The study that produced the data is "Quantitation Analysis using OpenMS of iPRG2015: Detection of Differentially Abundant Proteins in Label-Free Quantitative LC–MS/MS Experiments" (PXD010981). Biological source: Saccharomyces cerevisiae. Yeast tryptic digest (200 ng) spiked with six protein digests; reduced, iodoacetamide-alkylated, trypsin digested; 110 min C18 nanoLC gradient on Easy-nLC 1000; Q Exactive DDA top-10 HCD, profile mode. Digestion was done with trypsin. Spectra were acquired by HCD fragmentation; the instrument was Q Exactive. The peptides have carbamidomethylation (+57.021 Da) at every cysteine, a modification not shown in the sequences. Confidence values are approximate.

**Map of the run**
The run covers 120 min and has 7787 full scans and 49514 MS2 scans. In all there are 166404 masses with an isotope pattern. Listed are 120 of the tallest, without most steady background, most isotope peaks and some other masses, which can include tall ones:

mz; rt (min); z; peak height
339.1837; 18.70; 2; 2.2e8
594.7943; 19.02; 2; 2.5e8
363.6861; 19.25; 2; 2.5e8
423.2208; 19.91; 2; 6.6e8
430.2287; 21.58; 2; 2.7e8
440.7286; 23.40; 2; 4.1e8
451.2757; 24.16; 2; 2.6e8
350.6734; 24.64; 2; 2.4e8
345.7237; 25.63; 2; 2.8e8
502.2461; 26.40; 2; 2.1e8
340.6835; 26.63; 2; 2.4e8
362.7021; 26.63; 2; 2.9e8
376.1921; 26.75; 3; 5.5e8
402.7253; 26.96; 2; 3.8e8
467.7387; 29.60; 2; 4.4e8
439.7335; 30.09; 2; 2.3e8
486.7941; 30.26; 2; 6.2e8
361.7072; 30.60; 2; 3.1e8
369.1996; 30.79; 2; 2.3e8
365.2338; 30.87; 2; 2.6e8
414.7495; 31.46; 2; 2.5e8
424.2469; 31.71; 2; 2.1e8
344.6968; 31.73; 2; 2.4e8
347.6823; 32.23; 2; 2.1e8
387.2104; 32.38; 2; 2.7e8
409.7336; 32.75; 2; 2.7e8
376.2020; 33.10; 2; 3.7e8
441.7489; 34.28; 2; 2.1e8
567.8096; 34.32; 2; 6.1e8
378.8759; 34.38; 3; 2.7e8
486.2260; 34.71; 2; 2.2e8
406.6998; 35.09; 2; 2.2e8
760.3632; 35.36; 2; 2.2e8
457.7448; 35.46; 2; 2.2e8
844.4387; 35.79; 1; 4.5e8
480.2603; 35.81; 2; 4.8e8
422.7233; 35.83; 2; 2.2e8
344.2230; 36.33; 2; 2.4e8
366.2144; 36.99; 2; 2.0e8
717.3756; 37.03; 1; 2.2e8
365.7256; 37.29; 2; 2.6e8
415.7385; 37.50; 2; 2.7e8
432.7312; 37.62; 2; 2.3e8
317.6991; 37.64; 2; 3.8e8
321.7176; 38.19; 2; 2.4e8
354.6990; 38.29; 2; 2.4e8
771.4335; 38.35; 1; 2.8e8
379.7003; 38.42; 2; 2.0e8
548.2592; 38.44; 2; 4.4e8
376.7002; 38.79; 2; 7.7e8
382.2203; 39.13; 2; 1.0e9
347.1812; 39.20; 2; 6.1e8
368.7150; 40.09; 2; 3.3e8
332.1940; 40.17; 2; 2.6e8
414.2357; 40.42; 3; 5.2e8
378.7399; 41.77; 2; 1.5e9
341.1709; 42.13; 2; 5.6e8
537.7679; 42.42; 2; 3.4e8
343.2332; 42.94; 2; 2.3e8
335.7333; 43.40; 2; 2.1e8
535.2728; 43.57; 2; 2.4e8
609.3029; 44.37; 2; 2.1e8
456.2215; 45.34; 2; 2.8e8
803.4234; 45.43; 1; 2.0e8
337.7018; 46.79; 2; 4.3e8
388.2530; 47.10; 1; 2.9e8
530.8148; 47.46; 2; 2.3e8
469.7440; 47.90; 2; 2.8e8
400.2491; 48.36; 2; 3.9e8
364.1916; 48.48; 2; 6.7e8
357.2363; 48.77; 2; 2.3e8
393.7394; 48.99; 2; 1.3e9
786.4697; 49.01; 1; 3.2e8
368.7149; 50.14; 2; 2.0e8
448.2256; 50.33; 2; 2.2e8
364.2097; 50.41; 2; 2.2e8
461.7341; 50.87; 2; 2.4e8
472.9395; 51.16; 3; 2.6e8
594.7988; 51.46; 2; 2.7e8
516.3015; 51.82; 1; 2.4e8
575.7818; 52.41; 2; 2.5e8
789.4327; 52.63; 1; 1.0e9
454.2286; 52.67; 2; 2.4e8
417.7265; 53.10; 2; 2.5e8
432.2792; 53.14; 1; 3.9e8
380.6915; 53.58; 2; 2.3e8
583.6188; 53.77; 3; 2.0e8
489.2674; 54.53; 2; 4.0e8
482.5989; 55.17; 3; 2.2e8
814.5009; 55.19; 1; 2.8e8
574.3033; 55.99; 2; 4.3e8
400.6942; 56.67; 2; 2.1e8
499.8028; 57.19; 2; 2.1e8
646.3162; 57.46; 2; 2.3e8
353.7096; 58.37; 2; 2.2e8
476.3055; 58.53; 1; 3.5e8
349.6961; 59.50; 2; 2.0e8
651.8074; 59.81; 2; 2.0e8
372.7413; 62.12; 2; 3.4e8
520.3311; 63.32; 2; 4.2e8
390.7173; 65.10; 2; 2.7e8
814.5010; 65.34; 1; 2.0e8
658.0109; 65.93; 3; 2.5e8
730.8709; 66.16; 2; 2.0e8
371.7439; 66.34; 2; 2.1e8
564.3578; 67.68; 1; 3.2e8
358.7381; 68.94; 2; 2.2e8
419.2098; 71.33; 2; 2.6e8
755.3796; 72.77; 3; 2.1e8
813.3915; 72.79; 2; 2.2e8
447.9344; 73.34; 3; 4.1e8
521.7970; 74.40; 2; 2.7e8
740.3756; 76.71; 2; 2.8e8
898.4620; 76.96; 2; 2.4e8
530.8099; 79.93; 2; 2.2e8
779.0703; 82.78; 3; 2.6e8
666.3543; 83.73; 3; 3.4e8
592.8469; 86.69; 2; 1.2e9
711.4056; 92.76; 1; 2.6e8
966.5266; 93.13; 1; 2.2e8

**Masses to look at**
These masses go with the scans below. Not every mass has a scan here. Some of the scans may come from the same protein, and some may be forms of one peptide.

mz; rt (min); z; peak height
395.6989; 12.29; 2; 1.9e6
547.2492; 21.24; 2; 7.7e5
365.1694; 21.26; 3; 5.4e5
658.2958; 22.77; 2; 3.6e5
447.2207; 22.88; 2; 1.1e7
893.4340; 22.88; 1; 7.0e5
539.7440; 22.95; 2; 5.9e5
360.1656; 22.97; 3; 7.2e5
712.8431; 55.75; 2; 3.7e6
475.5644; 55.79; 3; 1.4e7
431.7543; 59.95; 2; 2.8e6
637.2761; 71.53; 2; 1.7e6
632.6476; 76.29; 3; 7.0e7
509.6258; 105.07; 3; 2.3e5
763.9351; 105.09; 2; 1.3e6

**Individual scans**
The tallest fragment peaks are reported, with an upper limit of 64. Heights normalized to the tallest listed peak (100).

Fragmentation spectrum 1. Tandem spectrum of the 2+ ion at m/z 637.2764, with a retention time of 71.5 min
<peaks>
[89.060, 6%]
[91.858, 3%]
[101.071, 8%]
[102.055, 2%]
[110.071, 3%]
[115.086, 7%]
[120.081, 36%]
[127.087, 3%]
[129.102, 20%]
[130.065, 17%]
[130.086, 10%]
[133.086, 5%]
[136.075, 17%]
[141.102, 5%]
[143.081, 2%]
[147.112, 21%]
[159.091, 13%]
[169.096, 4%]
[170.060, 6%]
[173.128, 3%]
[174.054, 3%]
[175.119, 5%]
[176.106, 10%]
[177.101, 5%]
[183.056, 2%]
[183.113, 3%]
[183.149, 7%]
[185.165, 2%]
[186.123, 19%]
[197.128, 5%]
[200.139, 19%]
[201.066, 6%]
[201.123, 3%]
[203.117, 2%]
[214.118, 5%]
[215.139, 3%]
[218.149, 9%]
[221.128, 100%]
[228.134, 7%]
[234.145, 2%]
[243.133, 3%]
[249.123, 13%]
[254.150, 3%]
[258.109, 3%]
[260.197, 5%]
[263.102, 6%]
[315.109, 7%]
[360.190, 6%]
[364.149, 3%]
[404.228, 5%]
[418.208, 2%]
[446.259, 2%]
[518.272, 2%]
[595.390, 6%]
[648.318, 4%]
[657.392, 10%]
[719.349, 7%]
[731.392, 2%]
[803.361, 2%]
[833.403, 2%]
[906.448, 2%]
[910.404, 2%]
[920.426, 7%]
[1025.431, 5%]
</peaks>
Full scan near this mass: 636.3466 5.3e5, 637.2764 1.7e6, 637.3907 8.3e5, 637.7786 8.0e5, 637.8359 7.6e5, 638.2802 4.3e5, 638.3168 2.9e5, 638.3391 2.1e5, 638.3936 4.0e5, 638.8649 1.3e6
Top hit: TFDSSW[Dioxidation]NWAK - strong, 85%
Source protein: Fatty acid synthase subunit alpha (FAS2, P19097)
Peak annotations: {"Imm-F": 120.081, "y(1)-H2O": 129.102, "y(1)-NH3": 130.086, "y(1)": 147.112, "Imm-W": 159.091, "y(2)-H2O": 200.139, "y(2)-NH3": 201.123, "y(2)": 218.149, "a(2)": 221.128, "b(2)": 249.123, "int(FD)": 263.102, "b(3)": 364.149, "y(3)": 404.228, "y(4)": 518.272, "y(7)": 910.404, "y(8)": 1025.431}

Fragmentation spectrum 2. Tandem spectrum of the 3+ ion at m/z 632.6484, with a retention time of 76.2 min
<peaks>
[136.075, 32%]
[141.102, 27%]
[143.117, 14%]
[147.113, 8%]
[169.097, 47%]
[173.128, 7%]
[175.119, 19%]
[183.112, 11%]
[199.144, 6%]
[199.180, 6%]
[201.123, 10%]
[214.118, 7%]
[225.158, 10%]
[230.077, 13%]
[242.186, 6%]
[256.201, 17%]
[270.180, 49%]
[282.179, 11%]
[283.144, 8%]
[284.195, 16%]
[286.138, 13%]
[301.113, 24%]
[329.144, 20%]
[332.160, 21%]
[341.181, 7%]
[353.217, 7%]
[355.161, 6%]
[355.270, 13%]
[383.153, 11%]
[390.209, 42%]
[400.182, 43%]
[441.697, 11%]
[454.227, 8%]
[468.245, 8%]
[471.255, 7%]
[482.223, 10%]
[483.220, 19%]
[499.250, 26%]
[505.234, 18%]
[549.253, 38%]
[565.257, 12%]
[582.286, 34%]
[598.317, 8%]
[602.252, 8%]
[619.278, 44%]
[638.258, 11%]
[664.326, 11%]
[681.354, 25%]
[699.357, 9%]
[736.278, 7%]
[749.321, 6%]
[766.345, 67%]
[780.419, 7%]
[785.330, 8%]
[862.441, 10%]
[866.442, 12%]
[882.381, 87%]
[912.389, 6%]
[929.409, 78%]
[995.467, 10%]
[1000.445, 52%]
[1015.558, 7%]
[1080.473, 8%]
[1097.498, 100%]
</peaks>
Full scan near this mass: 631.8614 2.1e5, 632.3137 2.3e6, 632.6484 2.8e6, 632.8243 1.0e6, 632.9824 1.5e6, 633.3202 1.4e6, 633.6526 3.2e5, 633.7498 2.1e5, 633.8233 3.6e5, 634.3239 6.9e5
Top hit: no reliable match

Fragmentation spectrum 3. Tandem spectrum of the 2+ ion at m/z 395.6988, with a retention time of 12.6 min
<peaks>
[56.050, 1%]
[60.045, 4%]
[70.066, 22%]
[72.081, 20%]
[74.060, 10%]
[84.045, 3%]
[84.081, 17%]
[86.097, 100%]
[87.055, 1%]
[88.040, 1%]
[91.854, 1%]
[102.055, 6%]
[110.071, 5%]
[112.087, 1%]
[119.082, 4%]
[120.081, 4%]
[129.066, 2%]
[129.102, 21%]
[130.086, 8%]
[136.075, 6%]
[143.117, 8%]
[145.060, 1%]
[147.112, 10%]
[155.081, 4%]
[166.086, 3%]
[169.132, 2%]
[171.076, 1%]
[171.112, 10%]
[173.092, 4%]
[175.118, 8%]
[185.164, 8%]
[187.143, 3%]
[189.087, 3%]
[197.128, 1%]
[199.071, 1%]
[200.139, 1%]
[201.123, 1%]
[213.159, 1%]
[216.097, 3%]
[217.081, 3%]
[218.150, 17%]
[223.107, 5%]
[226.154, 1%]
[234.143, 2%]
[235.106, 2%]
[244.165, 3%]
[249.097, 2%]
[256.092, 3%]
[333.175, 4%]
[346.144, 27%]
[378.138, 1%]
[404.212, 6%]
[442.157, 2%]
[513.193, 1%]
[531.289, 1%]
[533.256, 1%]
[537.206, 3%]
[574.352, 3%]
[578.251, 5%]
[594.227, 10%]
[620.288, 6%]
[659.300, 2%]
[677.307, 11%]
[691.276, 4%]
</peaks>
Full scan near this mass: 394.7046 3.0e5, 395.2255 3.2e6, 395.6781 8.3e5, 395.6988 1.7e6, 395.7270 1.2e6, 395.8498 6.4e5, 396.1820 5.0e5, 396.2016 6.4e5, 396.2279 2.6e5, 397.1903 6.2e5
Top hit: LGSEADAK - very strong, 99%
Source protein: Fatty acid synthase subunit alpha (FAS2, P19097)
Peak annotations: {"Imm-S": 60.045, "Imm-E-H2O": 84.045, "Imm-K-NH3": 84.081, "Imm-L/I": 86.097, "Imm-D": 88.040, "Imm-E": 102.055, "y(1)-H2O": 129.102, "y(1)-NH3": 130.086, "a(2)": 143.117, "int(GS)": 145.060, "y(1)": 147.112, "b(2)": 171.112, "int(SE-CO)": 189.087, "int(SE-H2O)": 199.071, "y(2)-H2O": 200.139, "y(2)-NH3": 201.123, "int(SE)": 217.081, "y(2)": 218.150, "y(3)": 333.175, "y(4)": 404.212, "y(5)": 533.256, "y(6)": 620.288, "y(7)-H2O": 659.300, "y(7)": 677.307}

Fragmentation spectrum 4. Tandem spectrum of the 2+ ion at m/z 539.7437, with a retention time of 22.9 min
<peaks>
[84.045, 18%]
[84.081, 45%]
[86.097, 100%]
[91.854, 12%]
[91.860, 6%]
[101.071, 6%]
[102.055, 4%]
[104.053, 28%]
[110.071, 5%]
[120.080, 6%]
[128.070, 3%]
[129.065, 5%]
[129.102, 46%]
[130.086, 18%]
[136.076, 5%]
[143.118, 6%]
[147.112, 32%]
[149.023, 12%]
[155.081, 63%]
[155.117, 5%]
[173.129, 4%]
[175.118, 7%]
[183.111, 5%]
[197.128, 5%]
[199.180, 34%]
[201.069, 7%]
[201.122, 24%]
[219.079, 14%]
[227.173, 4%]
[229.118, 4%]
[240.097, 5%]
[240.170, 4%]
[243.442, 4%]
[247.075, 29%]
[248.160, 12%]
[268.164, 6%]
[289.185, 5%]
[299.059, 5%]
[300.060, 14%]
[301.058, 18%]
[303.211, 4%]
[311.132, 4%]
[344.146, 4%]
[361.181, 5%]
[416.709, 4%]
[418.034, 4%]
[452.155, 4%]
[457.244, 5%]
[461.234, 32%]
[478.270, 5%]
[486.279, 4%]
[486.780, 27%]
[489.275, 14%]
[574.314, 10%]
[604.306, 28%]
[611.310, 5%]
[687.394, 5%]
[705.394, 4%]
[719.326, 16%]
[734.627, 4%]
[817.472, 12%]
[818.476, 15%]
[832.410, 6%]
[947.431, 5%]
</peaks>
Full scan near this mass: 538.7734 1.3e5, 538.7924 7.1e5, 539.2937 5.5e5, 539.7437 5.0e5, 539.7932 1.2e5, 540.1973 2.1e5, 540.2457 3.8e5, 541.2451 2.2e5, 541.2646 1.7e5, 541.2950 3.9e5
Top hit: MDLDN[Deamidated]GERK - very strong, 99%
Source protein: Fatty acid synthase subunit alpha (FAS2, P19097)
Peak annotations: {"Imm-E-H2O": 84.045, "Imm-K-NH3": 84.081, "Imm-L/I": 86.097, "Imm-E": 102.055, "Imm-M": 104.053, "y(1)-H2O": 129.102, "y(1)-NH3": 130.086, "y(1)": 147.112, "a(2)": 219.079, "b(2)": 247.075, "y(2)": 303.211, "int(DLD)": 344.146, "y(7) 2+": 416.709, "y(4)": 489.275, "y(5)": 604.306, "y(6)": 719.326, "y(7)": 832.410, "y(8)": 947.431}

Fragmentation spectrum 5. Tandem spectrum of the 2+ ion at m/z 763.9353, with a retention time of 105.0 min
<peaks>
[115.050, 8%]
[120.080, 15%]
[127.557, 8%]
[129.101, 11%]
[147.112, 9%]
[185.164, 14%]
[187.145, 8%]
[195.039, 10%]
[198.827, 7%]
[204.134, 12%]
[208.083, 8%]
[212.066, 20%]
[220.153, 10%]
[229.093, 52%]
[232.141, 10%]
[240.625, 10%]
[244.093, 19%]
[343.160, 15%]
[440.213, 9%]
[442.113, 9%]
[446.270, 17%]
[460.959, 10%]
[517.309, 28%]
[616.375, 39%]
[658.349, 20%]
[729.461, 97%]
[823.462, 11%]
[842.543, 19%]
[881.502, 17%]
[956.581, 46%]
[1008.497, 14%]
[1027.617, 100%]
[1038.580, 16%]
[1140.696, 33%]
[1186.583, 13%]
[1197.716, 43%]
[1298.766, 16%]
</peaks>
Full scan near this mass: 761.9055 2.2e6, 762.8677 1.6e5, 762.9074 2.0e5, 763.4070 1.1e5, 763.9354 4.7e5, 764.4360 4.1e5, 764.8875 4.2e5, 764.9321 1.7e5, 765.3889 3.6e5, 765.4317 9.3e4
Top hit: NNTGLANILVATLGR - very strong, 99%
Source protein: Small ribosomal subunit protein mS27 (MRP13, P12686)
Peak annotations: {"b(2)-NH3": 212.066, "b(2)": 229.093, "y(2)": 232.141, "y(4)": 446.270, "y(5)": 517.309, "y(6)": 616.375, "y(7)": 729.461, "y(8)": 842.543, "y(9)": 956.581, "y(10)": 1027.617, "y(11)": 1140.696, "y(12)": 1197.716, "y(13)": 1298.766}

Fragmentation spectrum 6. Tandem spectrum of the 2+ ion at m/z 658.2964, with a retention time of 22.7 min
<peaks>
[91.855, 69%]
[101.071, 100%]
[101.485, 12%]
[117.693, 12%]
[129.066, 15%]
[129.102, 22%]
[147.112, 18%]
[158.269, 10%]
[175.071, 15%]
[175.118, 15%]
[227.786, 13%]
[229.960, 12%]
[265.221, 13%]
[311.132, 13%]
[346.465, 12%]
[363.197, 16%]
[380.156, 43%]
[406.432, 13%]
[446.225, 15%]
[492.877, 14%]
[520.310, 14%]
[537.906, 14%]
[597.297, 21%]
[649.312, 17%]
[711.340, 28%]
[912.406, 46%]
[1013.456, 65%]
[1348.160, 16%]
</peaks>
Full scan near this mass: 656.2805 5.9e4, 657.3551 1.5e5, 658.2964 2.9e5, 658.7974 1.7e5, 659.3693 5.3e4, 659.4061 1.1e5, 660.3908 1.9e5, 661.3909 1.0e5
Top hit: SSQTSNNSFTSR - very strong, 99%
Source protein: Transcriptional regulator CRZ1 (CRZ1, P53968)
Peak annotations: {"Imm-Q": 101.071, "b(2)": 175.071, "y(1)": 175.118, "y(3)": 363.197, "y(5)": 597.297, "y(6)": 711.340, "y(8)": 912.406, "y(9)": 1013.456}

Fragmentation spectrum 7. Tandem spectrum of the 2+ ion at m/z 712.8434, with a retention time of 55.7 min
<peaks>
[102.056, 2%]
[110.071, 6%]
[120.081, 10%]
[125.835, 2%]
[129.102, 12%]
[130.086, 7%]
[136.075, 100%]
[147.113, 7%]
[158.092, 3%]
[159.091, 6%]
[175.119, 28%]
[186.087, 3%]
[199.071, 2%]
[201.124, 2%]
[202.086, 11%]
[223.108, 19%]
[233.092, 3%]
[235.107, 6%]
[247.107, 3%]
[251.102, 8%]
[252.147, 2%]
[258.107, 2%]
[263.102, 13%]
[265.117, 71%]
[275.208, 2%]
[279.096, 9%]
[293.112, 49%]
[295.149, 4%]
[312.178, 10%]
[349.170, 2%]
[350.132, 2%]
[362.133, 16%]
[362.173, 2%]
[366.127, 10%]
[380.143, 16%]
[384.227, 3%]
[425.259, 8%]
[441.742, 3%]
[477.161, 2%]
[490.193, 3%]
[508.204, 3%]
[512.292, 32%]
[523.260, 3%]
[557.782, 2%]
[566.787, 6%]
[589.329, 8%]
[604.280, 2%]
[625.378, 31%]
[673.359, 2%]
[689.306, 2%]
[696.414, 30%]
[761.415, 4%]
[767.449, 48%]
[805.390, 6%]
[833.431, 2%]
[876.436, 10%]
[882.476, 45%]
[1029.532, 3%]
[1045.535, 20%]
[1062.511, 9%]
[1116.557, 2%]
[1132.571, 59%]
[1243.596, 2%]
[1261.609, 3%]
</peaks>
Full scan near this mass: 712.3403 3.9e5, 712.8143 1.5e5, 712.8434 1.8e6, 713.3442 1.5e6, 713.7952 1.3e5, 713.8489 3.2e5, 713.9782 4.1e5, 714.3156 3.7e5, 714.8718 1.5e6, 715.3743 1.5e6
Top hit: YESYDAALSLHR - very strong, 99%
Source protein: Fatty acid synthase subunit alpha (FAS2, P19097)
Peak annotations: {"Imm-E": 102.056, "Imm-H": 110.071, "Imm-Y": 136.075, "y(1)-NH3": 158.092, "y(1)": 175.119, "int(LS)": 201.124, "int(SY-CO)": 223.108, "int(SY-H2O)": 233.092, "int(SY)": 251.102, "int(DAA)": 258.107, "a(2)": 265.117, "int(YD)": 279.096, "b(2)": 293.112, "y(2)-NH3": 295.149, "y(2)": 312.178, "int(YDA)": 350.132, "b(3)-H2O": 362.133, "int(SYD)": 366.127, "b(3)": 380.143, "y(7) 2+": 384.227, "y(3)": 425.259, "y(8) 2+": 441.742, "y(4)": 512.292, "y(10)-H2O 2+": 557.782, "y(10) 2+": 566.787, "y(5)": 625.378, "y(6)": 696.414, "y(7)": 767.449, "y(8)": 882.476, "y(9)": 1045.535, "y(10)": 1132.571, "y(11)-H2O": 1243.596, "y(11)": 1261.609}

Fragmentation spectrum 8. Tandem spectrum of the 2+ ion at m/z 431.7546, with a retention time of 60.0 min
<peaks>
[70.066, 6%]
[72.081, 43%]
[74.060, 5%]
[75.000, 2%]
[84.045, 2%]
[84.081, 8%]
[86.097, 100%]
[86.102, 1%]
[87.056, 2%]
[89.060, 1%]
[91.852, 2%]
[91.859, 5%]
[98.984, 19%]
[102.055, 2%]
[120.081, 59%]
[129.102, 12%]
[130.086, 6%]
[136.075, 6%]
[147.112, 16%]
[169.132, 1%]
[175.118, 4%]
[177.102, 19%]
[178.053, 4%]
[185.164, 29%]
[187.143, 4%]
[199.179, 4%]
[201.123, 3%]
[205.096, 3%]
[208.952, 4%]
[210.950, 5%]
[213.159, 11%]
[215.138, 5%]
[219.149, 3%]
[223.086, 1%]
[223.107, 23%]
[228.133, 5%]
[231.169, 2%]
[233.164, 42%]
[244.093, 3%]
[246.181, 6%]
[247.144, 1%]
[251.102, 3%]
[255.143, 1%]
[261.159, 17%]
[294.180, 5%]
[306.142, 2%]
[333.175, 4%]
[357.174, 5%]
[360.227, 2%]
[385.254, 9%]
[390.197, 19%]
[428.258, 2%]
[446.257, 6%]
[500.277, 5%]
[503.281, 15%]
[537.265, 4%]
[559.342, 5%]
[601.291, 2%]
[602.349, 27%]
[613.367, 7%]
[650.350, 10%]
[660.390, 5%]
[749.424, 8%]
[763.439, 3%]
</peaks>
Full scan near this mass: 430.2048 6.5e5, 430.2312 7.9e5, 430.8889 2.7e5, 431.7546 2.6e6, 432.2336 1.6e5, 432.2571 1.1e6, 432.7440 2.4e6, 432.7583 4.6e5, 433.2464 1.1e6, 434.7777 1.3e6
Top hit: LFVIGGEK - very strong, 99%
Source protein: Large ribosomal subunit protein uL4m (YML6, P51998)
Peak annotations: {"Imm-V": 72.081, "Imm-E-H2O": 84.045, "Imm-K-NH3": 84.081, "Imm-L/I": 86.097, "Imm-E": 102.055, "Imm-F": 120.081, "y(1)-H2O": 129.102, "y(1)-NH3": 130.086, "y(1)": 147.112, "int(VI-CO)": 185.164, "int(VI)": 213.159, "int(FV-CO)": 219.149, "int(IGG)": 228.133, "a(2)": 233.164, "int(GGE)": 244.093, "int(FV)": 247.144, "b(2)": 261.159, "y(3)": 333.175, "int(IGGE)": 357.174, "b(3)": 360.227, "y(4)": 390.197, "y(5)": 503.281, "y(6)": 602.349, "y(7)": 749.424}

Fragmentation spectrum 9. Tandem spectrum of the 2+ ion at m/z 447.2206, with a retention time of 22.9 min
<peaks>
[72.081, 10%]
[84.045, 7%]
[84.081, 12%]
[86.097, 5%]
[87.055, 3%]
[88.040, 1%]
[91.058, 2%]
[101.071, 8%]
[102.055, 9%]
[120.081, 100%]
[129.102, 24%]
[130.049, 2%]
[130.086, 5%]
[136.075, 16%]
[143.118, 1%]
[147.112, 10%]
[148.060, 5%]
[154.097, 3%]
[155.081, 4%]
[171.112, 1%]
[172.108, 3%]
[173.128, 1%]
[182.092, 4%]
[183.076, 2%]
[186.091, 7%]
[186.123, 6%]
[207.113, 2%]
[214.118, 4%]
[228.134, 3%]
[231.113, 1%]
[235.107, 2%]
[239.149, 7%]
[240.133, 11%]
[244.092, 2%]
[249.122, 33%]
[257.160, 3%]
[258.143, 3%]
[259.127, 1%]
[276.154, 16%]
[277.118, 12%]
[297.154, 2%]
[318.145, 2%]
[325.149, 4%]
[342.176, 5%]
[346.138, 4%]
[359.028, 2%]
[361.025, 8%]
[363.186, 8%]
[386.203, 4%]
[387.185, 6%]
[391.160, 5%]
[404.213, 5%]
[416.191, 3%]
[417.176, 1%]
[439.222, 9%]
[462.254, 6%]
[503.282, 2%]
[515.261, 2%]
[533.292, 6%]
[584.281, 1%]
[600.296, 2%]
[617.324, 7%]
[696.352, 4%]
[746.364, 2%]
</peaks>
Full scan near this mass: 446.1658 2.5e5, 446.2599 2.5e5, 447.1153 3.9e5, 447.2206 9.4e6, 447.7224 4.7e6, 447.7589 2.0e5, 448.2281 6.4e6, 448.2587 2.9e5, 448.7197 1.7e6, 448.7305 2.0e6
Top hit: FENVQKE - very strong, 99%
Source protein: ATPase-stabilizing factor 15 kDa protein (STF2, P16965)
Peak annotations: {"Imm-V": 72.081, "Imm-E-H2O": 84.045, "Imm-K-NH3": 84.081, "Imm-N": 87.055, "Imm-Q": 101.071, "Imm-E": 102.055, "Imm-F": 120.081, "y(1)-H2O": 130.049, "y(1)": 148.060, "int(NV-CO)": 186.123, "int(NV)": 214.118, "int(VQ)": 228.134, "int(EN)": 244.092, "a(2)": 249.122, "int(QK)": 257.160, "y(2)-H2O": 258.143, "y(2)-NH3": 259.127, "y(2)": 276.154, "b(2)": 277.118, "int(NVQ)": 342.176, "y(3)-H2O": 386.203, "y(3)-NH3": 387.185, "b(3)": 391.160, "y(3)": 404.213, "y(4)": 503.282, "y(5)-NH3": 600.296, "y(5)": 617.324, "y(6)": 746.364}

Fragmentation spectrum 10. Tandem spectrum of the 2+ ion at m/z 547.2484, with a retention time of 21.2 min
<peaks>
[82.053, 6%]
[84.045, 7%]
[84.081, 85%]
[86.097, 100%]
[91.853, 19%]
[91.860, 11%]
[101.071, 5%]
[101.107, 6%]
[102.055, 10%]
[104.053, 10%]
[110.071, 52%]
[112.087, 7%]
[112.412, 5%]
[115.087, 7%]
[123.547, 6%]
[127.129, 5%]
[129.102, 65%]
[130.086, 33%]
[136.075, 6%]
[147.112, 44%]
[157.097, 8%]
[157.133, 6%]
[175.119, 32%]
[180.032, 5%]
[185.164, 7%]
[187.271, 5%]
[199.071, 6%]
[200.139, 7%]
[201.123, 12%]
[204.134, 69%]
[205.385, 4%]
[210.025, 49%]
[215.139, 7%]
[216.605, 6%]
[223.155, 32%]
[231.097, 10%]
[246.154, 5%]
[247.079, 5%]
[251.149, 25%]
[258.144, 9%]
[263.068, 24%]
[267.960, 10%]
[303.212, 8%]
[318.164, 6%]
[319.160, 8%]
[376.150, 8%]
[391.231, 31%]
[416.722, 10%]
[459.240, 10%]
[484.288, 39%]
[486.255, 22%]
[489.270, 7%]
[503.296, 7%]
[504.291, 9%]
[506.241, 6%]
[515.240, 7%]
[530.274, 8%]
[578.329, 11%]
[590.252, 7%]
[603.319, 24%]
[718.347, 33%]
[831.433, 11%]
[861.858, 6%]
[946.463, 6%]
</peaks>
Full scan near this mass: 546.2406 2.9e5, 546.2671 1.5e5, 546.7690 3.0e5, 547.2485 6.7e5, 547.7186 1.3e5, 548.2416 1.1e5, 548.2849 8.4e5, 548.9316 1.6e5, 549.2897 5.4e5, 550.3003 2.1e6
Relative to scan 4, the neutral mass is about 15.01 Da heavier. The peaks in common include that scan's y(1), y(2) and y(4).
Top hit: M[Oxidation]DLDNGERK - very strong, 99%
Source protein: Fatty acid synthase subunit alpha (FAS2, P19097)
Peak annotations: {"Imm-E-H2O": 84.045, "Imm-K-NH3": 84.081, "Imm-L/I": 86.097, "Imm-K": 101.107, "Imm-E": 102.055, "Imm-M": 104.053, "Imm-R-NH3": 112.087, "y(1)-H2O": 129.102, "y(1)-NH3": 130.086, "y(1)": 147.112, "b(2)-CH4SO": 199.071, "b(2)": 263.068, "y(2)": 303.212, "b(3)": 376.150, "y(4)": 489.270, "y(5)": 603.319, "y(6)": 718.347, "y(7)": 831.433, "y(8)": 946.463}

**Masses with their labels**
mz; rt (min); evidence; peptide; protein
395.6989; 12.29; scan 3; LGSEADAK; FAS2
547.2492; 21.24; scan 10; M[Oxidation]DLDNGERK; FAS2
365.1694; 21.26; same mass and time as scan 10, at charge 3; M[Oxidation]DLDNGERK; FAS2
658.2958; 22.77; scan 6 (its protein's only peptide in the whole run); SSQTSNNSFTSR; CRZ1 (rests on one peptide)
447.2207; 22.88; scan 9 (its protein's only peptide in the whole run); FENVQKE; STF2 (rests on one peptide)
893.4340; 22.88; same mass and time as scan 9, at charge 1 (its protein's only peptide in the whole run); FENVQKE; STF2 (rests on one peptide)
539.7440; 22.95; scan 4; MDLDN[Deamidated]GERK; FAS2
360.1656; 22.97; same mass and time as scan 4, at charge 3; MDLDN[Deamidated]GERK; FAS2
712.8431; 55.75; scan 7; YESYDAALSLHR; FAS2
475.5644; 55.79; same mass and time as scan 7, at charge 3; YESYDAALSLHR; FAS2
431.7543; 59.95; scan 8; LFVIGGEK; YML6
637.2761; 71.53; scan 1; TFDSSW[Dioxidation]NWAK; FAS2
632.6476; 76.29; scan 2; not assigned; -
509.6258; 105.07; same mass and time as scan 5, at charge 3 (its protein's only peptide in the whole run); NNTGLANILVATLGR; MRP13 (rests on one peptide)
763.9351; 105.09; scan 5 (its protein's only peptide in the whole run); NNTGLANILVATLGR; MRP13 (rests on one peptide)

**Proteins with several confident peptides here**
- Scans 1, 3, 4, 7 and 10: 4 peptides of Fatty acid synthase subunit alpha (FAS2, P19097). These scans cover residues 65-76, 277-284, 352-360 and 401-410 of its 1887 residues.